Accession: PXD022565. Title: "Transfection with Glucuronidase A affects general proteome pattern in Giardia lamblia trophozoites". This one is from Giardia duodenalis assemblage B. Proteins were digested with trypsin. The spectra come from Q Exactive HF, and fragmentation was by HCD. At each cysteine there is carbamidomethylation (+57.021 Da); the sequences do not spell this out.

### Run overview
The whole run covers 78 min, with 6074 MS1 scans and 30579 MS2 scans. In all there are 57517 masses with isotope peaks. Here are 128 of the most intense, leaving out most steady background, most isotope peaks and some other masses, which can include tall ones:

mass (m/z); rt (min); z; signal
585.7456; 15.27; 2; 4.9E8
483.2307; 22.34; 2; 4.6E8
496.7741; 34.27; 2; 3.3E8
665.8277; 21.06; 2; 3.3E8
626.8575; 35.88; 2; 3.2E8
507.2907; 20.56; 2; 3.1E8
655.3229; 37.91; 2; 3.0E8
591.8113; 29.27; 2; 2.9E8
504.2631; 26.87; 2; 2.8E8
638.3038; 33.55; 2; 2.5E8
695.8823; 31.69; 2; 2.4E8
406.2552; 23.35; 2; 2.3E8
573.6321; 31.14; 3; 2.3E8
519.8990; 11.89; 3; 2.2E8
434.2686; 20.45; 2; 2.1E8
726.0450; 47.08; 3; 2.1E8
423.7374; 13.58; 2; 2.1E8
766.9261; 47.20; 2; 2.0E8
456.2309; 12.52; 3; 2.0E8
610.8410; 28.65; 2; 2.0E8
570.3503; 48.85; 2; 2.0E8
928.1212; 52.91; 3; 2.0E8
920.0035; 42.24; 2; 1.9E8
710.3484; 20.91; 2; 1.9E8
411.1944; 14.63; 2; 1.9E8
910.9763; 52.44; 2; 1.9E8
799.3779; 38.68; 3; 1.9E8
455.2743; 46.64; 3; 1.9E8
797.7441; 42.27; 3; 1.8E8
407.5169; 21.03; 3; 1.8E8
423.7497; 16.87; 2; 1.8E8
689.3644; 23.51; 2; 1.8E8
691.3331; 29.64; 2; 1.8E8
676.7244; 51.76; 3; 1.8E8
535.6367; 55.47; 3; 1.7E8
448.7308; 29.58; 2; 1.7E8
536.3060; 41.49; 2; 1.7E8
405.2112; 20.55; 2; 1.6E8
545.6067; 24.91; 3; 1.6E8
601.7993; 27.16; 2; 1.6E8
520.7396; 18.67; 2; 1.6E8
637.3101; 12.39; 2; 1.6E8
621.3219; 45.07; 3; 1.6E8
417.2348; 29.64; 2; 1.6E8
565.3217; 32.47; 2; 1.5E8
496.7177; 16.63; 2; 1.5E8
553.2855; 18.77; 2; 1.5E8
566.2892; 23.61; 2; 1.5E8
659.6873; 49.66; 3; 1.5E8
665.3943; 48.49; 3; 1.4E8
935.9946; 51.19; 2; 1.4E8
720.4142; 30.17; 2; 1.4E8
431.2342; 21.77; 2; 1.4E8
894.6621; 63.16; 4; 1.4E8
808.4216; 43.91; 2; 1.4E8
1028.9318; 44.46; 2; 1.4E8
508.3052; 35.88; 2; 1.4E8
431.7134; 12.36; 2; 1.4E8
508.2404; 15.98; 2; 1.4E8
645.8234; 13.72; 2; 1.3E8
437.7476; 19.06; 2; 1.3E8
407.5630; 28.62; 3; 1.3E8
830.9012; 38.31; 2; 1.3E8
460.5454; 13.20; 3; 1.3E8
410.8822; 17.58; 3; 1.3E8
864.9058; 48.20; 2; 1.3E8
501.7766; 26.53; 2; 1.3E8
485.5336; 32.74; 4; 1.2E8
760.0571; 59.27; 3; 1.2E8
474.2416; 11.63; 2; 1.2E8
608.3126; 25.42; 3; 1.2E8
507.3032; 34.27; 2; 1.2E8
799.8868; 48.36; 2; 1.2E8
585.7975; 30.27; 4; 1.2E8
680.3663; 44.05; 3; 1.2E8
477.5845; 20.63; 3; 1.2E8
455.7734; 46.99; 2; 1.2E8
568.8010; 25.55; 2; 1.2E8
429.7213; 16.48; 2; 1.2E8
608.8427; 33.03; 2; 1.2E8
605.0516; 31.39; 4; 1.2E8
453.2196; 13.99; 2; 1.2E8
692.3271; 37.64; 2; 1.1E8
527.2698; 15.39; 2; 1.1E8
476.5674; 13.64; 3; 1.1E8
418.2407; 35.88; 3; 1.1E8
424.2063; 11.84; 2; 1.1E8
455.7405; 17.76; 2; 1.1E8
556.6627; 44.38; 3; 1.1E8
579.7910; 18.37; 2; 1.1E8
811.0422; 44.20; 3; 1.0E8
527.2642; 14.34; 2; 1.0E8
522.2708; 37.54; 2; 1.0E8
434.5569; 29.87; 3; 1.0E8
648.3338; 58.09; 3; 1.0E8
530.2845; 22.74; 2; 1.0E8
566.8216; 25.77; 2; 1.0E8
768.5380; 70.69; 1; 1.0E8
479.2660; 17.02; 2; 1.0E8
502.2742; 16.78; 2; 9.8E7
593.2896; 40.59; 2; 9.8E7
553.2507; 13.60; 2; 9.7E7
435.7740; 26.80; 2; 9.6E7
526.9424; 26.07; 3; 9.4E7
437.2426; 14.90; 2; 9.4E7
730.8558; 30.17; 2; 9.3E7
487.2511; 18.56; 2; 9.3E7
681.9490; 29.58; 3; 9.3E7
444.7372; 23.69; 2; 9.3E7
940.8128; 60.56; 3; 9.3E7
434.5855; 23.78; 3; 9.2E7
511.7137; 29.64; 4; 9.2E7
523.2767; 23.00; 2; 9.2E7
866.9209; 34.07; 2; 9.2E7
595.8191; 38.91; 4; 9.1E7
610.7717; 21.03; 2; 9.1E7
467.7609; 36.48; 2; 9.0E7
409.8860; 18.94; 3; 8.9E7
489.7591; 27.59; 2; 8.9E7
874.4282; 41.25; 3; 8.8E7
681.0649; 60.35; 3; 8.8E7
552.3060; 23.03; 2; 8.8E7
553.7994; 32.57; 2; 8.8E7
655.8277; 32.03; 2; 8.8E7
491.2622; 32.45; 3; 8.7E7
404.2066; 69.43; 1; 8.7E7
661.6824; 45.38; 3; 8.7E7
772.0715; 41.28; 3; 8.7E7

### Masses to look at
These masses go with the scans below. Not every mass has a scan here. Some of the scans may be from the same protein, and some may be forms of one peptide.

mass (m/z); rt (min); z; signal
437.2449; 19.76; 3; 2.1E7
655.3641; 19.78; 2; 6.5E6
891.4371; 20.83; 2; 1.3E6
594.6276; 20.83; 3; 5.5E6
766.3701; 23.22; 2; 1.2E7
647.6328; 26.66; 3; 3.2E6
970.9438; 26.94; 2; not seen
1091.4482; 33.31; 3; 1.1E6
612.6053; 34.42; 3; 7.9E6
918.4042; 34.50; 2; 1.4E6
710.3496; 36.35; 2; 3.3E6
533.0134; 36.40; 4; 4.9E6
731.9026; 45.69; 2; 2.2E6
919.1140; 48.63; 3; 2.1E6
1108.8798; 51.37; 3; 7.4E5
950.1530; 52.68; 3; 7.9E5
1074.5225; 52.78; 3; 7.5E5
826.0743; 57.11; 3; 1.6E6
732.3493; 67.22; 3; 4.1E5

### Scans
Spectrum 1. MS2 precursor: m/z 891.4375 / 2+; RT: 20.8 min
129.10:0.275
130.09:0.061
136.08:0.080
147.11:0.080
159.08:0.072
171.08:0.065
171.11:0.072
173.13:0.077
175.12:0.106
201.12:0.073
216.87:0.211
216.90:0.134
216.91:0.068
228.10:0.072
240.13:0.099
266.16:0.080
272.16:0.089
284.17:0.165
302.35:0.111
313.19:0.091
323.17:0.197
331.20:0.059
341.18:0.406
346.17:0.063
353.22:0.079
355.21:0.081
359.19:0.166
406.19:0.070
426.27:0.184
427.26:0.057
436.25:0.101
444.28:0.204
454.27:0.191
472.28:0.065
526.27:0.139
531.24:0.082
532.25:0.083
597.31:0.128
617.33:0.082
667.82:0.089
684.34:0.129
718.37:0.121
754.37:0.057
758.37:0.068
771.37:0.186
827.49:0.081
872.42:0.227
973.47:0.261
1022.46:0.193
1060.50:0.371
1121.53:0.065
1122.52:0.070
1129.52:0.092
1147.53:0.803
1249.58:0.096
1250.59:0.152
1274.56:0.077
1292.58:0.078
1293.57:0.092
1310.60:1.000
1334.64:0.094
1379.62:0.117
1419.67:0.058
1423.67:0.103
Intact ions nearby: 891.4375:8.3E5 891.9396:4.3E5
Candidate: LGTSIYSSTTSSAGNAHK
How sure: confident
Identified fragments:
y1 147.11
y2 284.17
y3 355.21
y5 526.27
y6 597.31
y7 684.34
y8 771.37
y9 872.42
y10 973.47
y11 1060.50
y12 1147.53
y13 1310.60
y14 1423.67
b2 171.11
b3 272.16
b4 359.19
b5 472.28
y1-H2O 129.10
y1-NH3 130.09
y2-H2O 266.16
y12-H2O 1129.52
y13-H2O 1292.58
y13-NH3 1293.57
b4-H2O 341.18
b5-H2O 454.27
b6-H2O 617.33
a4 331.20
a5 444.28
int GT 159.08
int SI-CO 173.13
int SI 201.12
imm. Y 136.08

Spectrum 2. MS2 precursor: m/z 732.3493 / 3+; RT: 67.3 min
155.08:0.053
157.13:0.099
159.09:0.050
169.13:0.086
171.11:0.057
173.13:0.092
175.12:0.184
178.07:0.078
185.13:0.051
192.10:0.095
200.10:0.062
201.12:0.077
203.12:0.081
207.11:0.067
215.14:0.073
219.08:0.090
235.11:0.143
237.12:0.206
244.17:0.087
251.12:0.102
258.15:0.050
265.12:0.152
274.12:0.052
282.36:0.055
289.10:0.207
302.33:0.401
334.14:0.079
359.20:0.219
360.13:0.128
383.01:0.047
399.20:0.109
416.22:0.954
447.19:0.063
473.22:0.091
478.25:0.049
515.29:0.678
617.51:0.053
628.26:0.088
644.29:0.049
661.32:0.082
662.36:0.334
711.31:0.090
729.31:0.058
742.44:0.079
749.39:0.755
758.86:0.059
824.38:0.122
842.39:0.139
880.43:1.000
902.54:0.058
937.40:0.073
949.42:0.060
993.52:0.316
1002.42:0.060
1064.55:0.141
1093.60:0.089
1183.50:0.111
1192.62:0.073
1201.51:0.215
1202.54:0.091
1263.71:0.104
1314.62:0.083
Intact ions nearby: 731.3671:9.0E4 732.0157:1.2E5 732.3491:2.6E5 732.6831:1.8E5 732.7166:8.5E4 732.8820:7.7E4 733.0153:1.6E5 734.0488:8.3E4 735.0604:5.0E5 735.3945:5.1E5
Candidate: YTSFETLCQAIMSFVGPSR isolated at M+1
How sure: confident
Identified fragments:
y1 175.12
y3 359.20
y4 416.22
y5 515.29
y5 2+ 258.15
y6 662.36
y7 749.39
y8 880.43
y9 993.52
y10 1064.55
y11 1192.62
b2 265.12
b5 628.26
b6 729.31
b7 842.39
b8 1002.42
b10 1201.51
b11 1314.62
y4-NH3 399.20
y4-NH3 2+ 200.10
b3-H2O 334.14
b6-H2O 711.31
b7-H2O 824.38
b10-H2O 1183.50
a2 237.12
int GP 155.08
int AI-CO 157.13
int AI 185.13
int SF-CO 207.11
int TL 215.14
int MS 219.08
int SF 235.11
int LC 274.12
int CQ 289.10
int CQA 360.13
int LCQA 473.22

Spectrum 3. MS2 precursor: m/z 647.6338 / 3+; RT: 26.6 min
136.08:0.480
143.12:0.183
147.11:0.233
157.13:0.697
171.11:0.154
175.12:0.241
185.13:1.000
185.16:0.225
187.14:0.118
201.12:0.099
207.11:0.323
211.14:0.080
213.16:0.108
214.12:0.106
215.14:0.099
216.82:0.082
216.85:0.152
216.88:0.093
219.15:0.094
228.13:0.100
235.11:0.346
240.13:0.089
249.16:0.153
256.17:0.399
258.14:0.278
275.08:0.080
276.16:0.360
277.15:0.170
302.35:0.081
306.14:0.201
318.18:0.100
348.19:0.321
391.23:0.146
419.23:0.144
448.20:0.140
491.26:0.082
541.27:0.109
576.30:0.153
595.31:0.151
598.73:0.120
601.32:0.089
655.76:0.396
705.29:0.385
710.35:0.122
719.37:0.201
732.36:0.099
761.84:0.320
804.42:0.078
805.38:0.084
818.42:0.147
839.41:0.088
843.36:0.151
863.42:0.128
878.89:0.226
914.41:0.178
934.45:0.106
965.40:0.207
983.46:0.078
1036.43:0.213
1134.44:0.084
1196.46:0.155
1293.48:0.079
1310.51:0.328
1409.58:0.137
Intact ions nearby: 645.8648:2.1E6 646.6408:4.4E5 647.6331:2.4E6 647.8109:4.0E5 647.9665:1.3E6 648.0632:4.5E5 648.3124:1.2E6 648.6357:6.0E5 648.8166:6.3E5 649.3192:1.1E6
Candidate: LAAYLVNCACNDKGDEK
How sure: confident
Identified fragments:
y1 147.11
y2 276.16
y4 448.20
y5 576.30
y8 965.40
y9 1036.43
y10 1196.46
y10 2+ 598.73
y11 1310.51
y11 2+ 655.76
y12 1409.58
y12 2+ 705.29
y13 2+ 761.84
y14 2+ 843.36
y15 2+ 878.89
y16 2+ 914.41
b2 185.13
b3 256.17
b4 419.23
y2-H2O 258.14
y11-NH3 1293.48
a2 157.13
a4 391.23
int LV-CO 185.16
int AY-CO 207.11
int LV 213.16
int VN 214.12
int AY 235.11
int YL-CO 249.16
int NC 275.08
int YL 277.15
int AAY 306.14
int AYL 348.19
imm. Y 136.08

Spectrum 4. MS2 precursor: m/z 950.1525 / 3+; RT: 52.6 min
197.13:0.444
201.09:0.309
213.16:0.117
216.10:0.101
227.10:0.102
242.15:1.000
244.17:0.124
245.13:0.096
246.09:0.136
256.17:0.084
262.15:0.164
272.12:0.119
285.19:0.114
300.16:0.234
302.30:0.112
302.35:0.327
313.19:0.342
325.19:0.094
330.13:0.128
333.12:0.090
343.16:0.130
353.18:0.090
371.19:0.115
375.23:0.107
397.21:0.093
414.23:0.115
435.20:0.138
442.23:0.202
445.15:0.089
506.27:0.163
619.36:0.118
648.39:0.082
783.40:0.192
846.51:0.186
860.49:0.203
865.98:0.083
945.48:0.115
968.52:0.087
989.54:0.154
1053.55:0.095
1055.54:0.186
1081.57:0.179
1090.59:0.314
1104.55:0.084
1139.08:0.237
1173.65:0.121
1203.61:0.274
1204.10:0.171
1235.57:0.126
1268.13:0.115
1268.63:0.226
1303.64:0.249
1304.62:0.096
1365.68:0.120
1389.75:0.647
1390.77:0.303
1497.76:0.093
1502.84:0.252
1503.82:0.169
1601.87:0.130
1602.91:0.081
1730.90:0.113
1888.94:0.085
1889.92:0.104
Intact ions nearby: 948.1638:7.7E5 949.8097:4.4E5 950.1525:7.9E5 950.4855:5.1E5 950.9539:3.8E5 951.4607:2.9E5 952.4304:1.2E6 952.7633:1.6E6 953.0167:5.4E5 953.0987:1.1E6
Candidate: AAVAEEDGSSSIEVIGNKTEGALLMLSR isolated at M+1
How sure: confident
Identified fragments:
y2 262.15
y3 375.23
y4 506.27
y5 619.36
y8 860.49
y9 989.54
y10 1090.59
y13 1389.75
y14 1502.84
y16 2+ 865.98
y21 2+ 1081.57
y22 2+ 1139.08
y23 2+ 1203.61
y24 2+ 1268.13
y25 2+ 1303.64
b3 242.15
b4 313.19
b5 442.23
a4 285.19
a5 414.23
int AE 201.09
int VI 213.16
int LM 245.13
int VAE 300.16
int AEE 330.13
int AVAE 371.19
int AEED 445.15
y24 2+ M+1 1268.63

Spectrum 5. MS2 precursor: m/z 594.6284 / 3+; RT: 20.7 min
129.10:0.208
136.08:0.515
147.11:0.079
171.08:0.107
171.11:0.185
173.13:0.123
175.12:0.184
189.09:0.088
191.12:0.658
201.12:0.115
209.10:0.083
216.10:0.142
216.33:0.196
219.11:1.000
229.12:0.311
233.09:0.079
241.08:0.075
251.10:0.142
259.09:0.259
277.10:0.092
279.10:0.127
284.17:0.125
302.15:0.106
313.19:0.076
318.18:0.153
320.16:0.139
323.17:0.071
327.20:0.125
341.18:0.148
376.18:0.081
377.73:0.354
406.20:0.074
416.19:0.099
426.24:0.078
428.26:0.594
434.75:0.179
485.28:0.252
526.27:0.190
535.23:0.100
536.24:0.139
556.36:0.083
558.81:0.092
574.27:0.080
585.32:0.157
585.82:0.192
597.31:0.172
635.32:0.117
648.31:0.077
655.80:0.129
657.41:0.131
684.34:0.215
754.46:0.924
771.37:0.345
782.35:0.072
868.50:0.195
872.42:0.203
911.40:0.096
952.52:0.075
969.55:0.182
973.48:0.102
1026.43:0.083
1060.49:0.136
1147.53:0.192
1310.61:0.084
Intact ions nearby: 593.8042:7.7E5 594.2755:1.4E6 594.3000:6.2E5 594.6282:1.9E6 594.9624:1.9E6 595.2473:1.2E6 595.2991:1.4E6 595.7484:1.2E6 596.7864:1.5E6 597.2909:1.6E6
The same neutral mass as scan 1, at another charge and at about the same time. The peaks in common include that scan's y6, y7, y8, y9, y10, y11, y12 and y13.
Candidate: LGTSIYSSTTSSAGNAHK
How sure: confident
Identified fragments:
y1 147.11
y2 284.17
y5 526.27
y6 597.31
y7 684.34
y8 771.37
y9 872.42
y10 973.48
y11 1060.49
y12 1147.53
y12 2+ 574.27
y13 1310.61
y13 2+ 655.80
b2 171.11
y1-H2O 129.10
b4-H2O 341.18
int SAG 216.10
imm. Y 136.08

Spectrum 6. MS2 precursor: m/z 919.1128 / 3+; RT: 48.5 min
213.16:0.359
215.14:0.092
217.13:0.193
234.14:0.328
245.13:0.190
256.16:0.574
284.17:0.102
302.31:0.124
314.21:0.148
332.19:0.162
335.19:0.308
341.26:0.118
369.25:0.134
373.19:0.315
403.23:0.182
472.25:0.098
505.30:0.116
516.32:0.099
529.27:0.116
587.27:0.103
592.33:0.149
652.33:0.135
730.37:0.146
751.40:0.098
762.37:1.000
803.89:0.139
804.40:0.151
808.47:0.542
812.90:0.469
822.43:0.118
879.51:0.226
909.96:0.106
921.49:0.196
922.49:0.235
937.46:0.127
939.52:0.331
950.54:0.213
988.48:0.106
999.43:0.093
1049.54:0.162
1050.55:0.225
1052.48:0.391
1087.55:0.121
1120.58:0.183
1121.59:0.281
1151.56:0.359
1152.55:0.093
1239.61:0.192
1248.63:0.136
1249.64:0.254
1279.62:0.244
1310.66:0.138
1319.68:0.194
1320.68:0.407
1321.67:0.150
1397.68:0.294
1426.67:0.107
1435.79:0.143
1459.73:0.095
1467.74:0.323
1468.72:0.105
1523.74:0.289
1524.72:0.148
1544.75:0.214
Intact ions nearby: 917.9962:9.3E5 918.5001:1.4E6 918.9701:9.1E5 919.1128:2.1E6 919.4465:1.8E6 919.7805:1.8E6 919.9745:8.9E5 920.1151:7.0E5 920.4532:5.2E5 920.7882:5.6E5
Candidate: SVTSGSDLYSTLFSACEAAPNLTVHK
How sure: fairly confident
Identified fragments:
y2 284.17
y7 808.47
y8 879.51
y9 950.54
y11 1239.61
y12 1310.66
y13 1397.68
y14 1544.75
Further peaks fit a co-eluting peptide: VLTPFQVDDAVM[Oxidation]AVTSK, charge 2, m/z 918.97; its peaks: b2 213.16, y2 234.14, b3 314.21, y3 335.19, y5 505.30, y6 652.33, y7 751.40, y9 937.46, y11 1151.56, y12 1279.62, y14 1523.74

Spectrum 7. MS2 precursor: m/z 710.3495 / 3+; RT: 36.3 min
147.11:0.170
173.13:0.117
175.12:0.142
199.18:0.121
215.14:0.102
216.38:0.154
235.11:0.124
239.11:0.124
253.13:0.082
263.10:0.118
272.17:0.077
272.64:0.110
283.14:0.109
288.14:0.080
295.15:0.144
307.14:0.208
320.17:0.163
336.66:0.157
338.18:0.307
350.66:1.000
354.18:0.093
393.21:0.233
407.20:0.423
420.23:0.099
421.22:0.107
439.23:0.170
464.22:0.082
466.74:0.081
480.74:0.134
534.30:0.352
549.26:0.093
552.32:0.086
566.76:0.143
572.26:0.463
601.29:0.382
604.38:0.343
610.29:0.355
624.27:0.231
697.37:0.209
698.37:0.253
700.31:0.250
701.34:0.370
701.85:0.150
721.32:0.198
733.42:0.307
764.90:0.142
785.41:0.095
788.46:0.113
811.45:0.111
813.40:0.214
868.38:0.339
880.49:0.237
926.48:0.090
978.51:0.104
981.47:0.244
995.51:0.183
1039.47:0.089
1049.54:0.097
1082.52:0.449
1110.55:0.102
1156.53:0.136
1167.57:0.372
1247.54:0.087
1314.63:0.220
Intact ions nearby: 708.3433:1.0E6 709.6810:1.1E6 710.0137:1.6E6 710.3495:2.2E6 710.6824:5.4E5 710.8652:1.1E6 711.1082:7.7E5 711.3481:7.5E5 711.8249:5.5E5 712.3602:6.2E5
Candidate: DRYHQLFGDDFESTLRK isolated at M+2
How sure: confident
Identified fragments:
y1 147.11
y5 604.38
y6 733.42
y7 880.49
y8 995.51
y9 1110.55
y10 1167.57
y11 1314.63
b4 572.26
b5 700.31
b5 2+ 350.66
b6 813.40
b6 2+ 407.20
b7 2+ 480.74
b9 2+ 566.76
b10 1247.54
b10 2+ 624.27
a6 785.41

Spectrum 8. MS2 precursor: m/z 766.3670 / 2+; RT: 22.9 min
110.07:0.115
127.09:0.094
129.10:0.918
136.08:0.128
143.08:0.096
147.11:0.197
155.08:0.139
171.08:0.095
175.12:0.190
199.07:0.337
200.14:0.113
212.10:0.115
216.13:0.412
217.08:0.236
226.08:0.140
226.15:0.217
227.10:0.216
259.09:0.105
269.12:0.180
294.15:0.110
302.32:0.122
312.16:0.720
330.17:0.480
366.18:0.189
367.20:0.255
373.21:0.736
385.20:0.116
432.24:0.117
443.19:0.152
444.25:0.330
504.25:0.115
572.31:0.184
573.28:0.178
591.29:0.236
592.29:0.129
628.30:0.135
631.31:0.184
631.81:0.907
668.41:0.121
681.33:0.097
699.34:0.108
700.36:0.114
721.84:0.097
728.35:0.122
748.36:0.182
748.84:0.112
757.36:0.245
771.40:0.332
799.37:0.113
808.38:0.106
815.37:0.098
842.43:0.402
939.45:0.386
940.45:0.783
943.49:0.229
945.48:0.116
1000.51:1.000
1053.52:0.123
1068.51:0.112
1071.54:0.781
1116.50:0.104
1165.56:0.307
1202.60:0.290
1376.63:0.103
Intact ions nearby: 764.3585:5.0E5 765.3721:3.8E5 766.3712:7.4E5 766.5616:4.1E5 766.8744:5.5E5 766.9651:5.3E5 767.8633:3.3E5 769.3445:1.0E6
Candidate: ESLMAGTAAQQAPEK
How sure: fairly confident
Identified fragments:
y1 147.11
y3 373.21
y4 444.25
y5 572.31
y6 700.36
y7 771.40
y8 842.43
y9 943.49
y10 1000.51
y11 1071.54
y12 1202.60
b2 217.08
b3 330.17
y1-H2O 129.10
b2-H2O 199.07
b3-H2O 312.16
b4-H2O 443.19
prec-H2O 2+ 757.36
int AA 143.08
int PE 227.10

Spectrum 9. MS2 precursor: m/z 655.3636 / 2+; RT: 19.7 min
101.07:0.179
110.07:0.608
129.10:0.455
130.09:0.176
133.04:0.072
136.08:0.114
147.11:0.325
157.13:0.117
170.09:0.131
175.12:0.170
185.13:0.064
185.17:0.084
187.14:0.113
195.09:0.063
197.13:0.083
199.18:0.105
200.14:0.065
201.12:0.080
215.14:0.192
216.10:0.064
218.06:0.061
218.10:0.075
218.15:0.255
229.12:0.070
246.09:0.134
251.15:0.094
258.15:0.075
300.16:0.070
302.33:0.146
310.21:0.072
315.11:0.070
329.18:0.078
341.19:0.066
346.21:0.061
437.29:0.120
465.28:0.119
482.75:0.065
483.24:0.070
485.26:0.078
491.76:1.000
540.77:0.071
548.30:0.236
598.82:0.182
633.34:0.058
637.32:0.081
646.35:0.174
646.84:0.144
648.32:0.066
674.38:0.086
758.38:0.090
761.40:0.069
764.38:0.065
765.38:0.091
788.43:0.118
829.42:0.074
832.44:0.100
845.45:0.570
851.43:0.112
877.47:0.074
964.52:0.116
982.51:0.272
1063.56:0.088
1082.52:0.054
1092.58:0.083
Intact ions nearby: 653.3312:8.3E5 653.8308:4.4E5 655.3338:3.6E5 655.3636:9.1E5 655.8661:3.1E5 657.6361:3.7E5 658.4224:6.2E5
Candidate: ITIHGNGTGLQAK
How sure: confident
Identified fragments:
y1 147.11
y2 218.15
y3 346.21
y7 674.38
y8 788.43
y9 845.45
y10 982.51
y10 2+ 491.76
y11 2+ 548.30
y12 2+ 598.82
b2 215.14
b4 465.28
b9 851.43
b10 964.52
b11 1092.58
y1-H2O 129.10
y1-NH3 130.09
y2-H2O 200.14
y2-NH3 201.12
y3-NH3 329.18
y10-H2O 2+ 482.75
y10-NH3 2+ 483.24
b2-H2O 197.13
b3-H2O 310.21
a2 187.14
a4 437.29
prec-H2O 2+ 646.35
prec-NH3 2+ 646.84
int HG 195.09
int GTG 216.10
int IH 251.15
imm. Q 101.07
imm. H 110.07

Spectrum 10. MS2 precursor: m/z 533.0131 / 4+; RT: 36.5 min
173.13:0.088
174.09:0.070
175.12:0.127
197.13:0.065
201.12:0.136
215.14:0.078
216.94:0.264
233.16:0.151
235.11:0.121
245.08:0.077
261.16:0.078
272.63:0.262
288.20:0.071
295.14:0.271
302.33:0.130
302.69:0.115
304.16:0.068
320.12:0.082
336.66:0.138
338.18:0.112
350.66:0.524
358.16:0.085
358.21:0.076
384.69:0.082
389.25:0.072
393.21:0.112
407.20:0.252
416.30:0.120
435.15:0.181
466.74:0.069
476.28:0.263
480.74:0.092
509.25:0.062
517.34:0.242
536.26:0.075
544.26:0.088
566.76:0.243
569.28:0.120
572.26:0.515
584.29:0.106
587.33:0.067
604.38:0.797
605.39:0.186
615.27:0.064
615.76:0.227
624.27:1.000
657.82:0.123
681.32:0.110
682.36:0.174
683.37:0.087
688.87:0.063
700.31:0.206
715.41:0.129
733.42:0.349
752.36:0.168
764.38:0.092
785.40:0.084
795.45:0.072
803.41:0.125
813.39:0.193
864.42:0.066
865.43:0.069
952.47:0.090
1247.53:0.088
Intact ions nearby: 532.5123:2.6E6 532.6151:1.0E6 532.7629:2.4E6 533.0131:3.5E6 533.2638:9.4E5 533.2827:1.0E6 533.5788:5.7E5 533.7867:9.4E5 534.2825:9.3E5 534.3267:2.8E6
Candidate: DRYHQLFGDDFESTLRK isolated at M+2
How sure: confident
Identified fragments:
y3 416.30
y4 517.34
y5 604.38
y5 2+ 302.69
y6 733.42
y10 2+ 584.29
y11 2+ 657.82
b4 572.26
b5 700.31
b5 2+ 350.66
b6 813.39
b6 2+ 407.20
b7 2+ 480.74
b8 2+ 509.25
b9 2+ 566.76
b10 1247.53
b10 2+ 624.27
y6-H2O 715.41
y6-H2O 2+ 358.21
b10-H2O 2+ 615.27
b10-NH3 2+ 615.76
a4 544.26
a6 785.40
int TL-H2O 197.13
int TL 215.14
int LF-CO 233.16
int LF 261.16
int FGD 320.12

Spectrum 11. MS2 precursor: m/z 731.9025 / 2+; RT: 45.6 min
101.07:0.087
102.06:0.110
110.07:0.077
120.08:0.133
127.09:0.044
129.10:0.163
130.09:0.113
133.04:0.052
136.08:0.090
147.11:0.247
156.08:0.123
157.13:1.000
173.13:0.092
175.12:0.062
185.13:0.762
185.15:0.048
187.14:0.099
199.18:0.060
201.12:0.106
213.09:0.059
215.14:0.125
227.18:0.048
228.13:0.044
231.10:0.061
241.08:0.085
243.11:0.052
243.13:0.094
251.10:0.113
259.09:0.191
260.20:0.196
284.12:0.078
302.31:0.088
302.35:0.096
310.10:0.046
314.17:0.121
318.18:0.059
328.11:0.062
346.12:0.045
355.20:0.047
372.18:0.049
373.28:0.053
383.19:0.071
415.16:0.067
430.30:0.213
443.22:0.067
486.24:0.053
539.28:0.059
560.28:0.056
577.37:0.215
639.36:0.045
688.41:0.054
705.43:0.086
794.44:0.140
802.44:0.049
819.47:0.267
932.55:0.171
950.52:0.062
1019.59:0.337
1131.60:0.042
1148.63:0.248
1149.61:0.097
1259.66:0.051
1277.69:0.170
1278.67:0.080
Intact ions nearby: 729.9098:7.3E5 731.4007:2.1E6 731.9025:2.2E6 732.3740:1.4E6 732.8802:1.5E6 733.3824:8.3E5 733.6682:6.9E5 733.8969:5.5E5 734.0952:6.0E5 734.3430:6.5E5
Candidate: ALEESLNQFGLLK isolated at M+1
How sure: confident
Identified fragments:
y1 147.11
y2 260.20
y3 373.28
y4 430.30
y5 577.37
y6 705.43
y7 819.47
y8 932.55
y9 1019.59
y10 1148.63
y11 1277.69
b2 185.13
b3 314.17
b4 443.22
y1-H2O 129.10
y1-NH3 130.09
y6-NH3 688.41
y7-NH3 802.44
y10-NH3 1131.60
y11-H2O 1259.66
a2 157.13
int SL-CO 173.13
int LL-CO 199.18
int SL 201.12
int LE-CO 215.14
int LL 227.18
int LN 228.13
int EE-CO 231.10
int EE-H2O 241.08
int NQ 243.11
int LE 243.13
int EE 259.09
int FGL 318.18
int EES-H2O 328.11
int EES 346.12
int LEE 372.18
imm. Q 101.07
imm. E 102.06
imm. F 120.08

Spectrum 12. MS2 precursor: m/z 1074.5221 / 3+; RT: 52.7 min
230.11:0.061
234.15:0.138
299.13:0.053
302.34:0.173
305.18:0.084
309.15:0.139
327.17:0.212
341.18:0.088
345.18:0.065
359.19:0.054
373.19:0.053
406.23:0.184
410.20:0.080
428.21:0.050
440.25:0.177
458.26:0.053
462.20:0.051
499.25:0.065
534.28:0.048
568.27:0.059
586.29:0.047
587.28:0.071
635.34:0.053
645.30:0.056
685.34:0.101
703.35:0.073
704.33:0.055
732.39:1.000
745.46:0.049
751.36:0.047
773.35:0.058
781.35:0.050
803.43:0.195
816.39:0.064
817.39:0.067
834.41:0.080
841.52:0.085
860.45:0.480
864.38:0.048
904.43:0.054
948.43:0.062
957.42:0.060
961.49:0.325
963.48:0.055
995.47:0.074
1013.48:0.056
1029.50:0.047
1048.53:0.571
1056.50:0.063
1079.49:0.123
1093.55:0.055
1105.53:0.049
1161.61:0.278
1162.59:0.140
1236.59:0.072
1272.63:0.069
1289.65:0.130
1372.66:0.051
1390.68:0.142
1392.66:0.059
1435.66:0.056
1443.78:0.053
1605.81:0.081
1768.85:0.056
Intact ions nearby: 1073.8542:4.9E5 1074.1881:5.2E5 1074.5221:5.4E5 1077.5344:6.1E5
Candidate: AVSSISSAMNMATSLYSQTQLSTGAPTQTASK isolated at M+2
How sure: confident
Identified fragments:
y2 234.15
y3 305.18
y4 406.23
y5 534.28
y6 635.34
y7 732.39
y8 803.43
y9 860.45
y10 961.49
y11 1048.53
y12 1161.61
y13 1289.65
y16 1605.81
y17 1768.85
b4 345.18
b5 458.26
b8 703.35
b9 834.41
b10 948.43
b11 1079.49
y13-NH3 1272.63
y27-H2O 2+ 1372.66
b4-H2O 327.17
b5-H2O 440.25
b8-H2O 685.34
b9-H2O 816.39
int QT 230.11
int ISSA 359.19
int PTQT 428.21
int PTQTA 499.25
b9-H2O M+1 817.39

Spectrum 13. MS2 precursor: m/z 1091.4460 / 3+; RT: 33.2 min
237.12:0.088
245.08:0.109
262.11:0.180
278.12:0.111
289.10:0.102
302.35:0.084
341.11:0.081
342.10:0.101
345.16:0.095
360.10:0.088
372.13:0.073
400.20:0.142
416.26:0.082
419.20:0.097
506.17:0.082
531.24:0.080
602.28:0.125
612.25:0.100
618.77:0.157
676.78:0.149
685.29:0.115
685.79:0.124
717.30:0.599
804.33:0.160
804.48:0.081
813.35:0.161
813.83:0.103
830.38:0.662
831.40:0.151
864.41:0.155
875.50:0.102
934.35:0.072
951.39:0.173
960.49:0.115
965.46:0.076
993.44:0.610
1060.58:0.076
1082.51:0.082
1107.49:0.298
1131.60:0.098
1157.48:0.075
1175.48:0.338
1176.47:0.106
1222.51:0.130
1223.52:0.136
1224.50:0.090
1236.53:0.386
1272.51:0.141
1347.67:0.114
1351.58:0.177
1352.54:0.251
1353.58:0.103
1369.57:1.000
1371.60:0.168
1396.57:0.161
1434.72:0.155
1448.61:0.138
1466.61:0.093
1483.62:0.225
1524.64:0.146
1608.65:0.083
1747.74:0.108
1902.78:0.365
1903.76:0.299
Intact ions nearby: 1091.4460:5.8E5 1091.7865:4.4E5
Candidate: RQDMADIYNECQTYNPPHSPQGYEDNE isolated at M+1
How sure: tentative
Other possibilities: RQDMADIYNECQ[Deamidated]TYNPPHSPQGYEDNE, doubtful; RQDMADIYNECQTYN[Deamidated]PPHSPQGYEDNE, doubtful
Identified fragments (first sequence):
y2 262.11
y4 506.17
y8 951.39
y10 1175.48
y11 1272.51
y12 1369.57
y12 2+ 685.29
y13 1483.62
y15 1747.74
b3 400.20
b4 531.24
b5 602.28
b6 717.30
b7 830.38
b8 993.44
b9 1107.49
b10 1236.53
b10 2+ 618.77
b11 1396.57
b12 1524.64
b13 2+ 813.35
b15 1902.78
y2-NH3 245.08
y3-NH3 360.10
y8-NH3 934.35
y12-H2O 1351.58
y12-NH3 1352.54
y12-NH3 2+ 676.78
y13-NH3 1466.61
b13-NH3 1608.65
b13-H2O 2+ 804.33
a8 965.46
int YN 278.12
int CQ 289.10
y12 2+ M+1 685.79

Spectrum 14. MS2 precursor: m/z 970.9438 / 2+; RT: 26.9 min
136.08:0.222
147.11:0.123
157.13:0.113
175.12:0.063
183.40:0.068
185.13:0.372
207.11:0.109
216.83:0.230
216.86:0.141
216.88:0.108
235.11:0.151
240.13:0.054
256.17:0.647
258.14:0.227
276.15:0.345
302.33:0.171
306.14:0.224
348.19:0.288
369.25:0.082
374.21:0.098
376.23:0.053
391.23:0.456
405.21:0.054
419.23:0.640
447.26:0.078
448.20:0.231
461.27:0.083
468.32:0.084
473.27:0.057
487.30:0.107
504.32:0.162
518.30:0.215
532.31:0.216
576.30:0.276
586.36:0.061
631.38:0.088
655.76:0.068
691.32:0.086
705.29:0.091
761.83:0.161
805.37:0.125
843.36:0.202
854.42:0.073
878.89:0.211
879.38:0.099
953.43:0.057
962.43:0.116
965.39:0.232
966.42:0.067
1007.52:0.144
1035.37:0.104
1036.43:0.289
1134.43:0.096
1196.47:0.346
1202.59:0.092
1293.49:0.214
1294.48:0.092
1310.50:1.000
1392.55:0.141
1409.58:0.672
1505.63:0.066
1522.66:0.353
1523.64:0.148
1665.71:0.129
Same neutral mass as scan 3, at another charge and at about the same time. Shared peaks include that scan's y10, y11, y11 2+, y12, y12 2+, y13 2+, y14 2+ and y15 2+.
Candidate: LAAYLVNCACNDKGDEK
How sure: confident
Identified fragments:
y1 147.11
y2 276.15
y4 448.20
y5 576.30
y6 691.32
y7 805.37
y8 965.39
y9 1036.43
y10 1196.47
y11 1310.50
y11 2+ 655.76
y12 1409.58
y12 2+ 705.29
y13 1522.66
y13 2+ 761.83
y14 2+ 843.36
y15 2+ 878.89
b2 185.13
b3 256.17
b4 419.23
b5 532.31
b6 631.38
b15 1665.71
y2-H2O 258.14
y11-NH3 1293.49
y12-NH3 1392.55
y13-NH3 1505.63
a2 157.13
a4 391.23
a5 504.32
prec-NH3 2+ 962.43
int AY-CO 207.11
int AY 235.11
int AAY 306.14
int AYL 348.19
int AYLV 447.26
imm. Y 136.08

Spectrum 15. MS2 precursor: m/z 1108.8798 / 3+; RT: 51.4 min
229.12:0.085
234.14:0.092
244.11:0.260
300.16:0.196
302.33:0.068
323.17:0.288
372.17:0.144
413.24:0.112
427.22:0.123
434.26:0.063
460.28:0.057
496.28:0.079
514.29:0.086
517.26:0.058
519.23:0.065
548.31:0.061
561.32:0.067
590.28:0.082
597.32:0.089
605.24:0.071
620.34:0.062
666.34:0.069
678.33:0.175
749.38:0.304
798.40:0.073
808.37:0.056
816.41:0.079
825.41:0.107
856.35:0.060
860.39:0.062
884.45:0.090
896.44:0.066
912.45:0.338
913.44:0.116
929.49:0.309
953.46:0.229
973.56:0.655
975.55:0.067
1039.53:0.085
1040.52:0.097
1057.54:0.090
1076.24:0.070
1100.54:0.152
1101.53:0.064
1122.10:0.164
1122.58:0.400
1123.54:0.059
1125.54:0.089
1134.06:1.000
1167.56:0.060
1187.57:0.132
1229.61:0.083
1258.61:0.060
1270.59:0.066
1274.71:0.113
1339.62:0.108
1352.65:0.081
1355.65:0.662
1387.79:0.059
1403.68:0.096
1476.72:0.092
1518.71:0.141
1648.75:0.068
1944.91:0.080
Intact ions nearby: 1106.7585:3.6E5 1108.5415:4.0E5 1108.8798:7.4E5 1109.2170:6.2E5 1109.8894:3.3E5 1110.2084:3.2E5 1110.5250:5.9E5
Candidate: DLALTTSNLQPPQPSIEYPASFGANYNSLSK isolated at M+1
How sure: fairly confident
Other possibilities: DLALTTSNLQ[Deamidated]PPQPSIEYPASFGANYNSLSK, doubtful
Identified fragments (first sequence):
y2 234.14
y4 434.26
y5 548.31
y7 825.41
y8 896.44
y9 953.46
y10 1100.54
y11 1187.57
y12 1258.61
y13 1355.65
y13 2+ 678.33
y14 1518.71
y18 1944.91
y21 2+ 1134.06
b2 229.12
b3 300.16
b4 413.24
b5 514.29
b8 816.41
b9 929.49
b10 1057.54
y7-NH3 808.37
y21-NH3 2+ 1125.54
b5-H2O 496.28
b6-H2O 597.32
b8-H2O 798.40
b9-NH3 912.45
b10-H2O 1039.53
b10-NH3 1040.52
int QPP 323.17
int PSIE 427.22
int PSIEY 590.28
int PPQPSI 620.34

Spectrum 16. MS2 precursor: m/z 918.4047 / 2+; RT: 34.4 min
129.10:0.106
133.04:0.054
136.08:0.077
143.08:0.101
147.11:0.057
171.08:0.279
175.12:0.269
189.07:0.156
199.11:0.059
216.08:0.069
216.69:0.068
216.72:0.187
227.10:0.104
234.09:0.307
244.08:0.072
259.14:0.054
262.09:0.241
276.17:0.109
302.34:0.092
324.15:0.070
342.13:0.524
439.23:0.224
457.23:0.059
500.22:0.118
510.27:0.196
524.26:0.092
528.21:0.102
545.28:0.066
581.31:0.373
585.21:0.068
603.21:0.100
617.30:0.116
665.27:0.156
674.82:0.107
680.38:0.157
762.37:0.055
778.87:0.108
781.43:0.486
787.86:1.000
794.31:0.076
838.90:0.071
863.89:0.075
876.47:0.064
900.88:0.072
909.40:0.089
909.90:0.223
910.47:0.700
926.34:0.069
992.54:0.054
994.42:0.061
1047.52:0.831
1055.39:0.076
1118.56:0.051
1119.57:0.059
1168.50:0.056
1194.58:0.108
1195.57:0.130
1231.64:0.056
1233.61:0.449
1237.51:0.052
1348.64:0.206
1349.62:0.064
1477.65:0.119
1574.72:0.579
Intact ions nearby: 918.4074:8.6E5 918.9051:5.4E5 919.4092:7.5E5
Candidate: CTPEDWHETVAAYTR
How sure: confident
Identified fragments:
y1 175.12
y2 276.17
y3 439.23
y4 510.27
y5 581.31
y6 680.38
y7 781.43
y8 910.47
y9 1047.52
y9 2+ 524.26
y10 1233.61
y10 2+ 617.30
y11 1348.64
y11 2+ 674.82
y12 1477.65
y13 1574.72
y13 2+ 787.86
b2 262.09
b5 603.21
b7 926.34
b8 1055.39
y2-NH3 259.14
y13-H2O 2+ 778.87
b2-H2O 244.08
b5-H2O 585.21
b10-H2O 1237.51
a1 133.04
a2 234.09
prec-H2O 2+ 909.40
prec-NH3 2+ 909.90
int AA 143.08
int TP 199.11
int PE 227.10
int WH 324.15
int PED 342.13
int PEDW 528.21
int PEDWH 665.27
int PEDWHE 794.31
imm. Y 136.08

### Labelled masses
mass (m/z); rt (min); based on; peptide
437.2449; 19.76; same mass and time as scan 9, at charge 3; ITIHGNGTGLQAK
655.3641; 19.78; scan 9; ITIHGNGTGLQAK
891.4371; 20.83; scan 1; LGTSIYSSTTSSAGNAHK
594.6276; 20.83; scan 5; LGTSIYSSTTSSAGNAHK
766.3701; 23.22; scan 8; ESLMAGTAAQQAPEK
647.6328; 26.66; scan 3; LAAYLVNCACNDKGDEK
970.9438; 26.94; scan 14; LAAYLVNCACNDKGDEK
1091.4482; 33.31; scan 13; RQDMADIYNECQTYNPPHSPQGYEDNE isolated at M+1 (uncertain)
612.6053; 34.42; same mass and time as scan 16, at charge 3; CTPEDWHETVAAYTR
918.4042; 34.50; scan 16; CTPEDWHETVAAYTR
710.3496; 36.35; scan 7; DRYHQLFGDDFESTLRK isolated at M+2
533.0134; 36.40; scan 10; DRYHQLFGDDFESTLRK isolated at M+2
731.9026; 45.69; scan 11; ALEESLNQFGLLK isolated at M+1
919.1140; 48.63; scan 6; SVTSGSDLYSTLFSACEAAPNLTVHK
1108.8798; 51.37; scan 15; DLALTTSNLQPPQPSIEYPASFGANYNSLSK isolated at M+1
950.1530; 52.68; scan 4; AAVAEEDGSSSIEVIGNKTEGALLMLSR isolated at M+1
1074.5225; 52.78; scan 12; AVSSISSAMNMATSLYSQTQLSTGAPTQTASK isolated at M+2
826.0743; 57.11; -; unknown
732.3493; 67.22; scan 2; YTSFETLCQAIMSFVGPSR isolated at M+1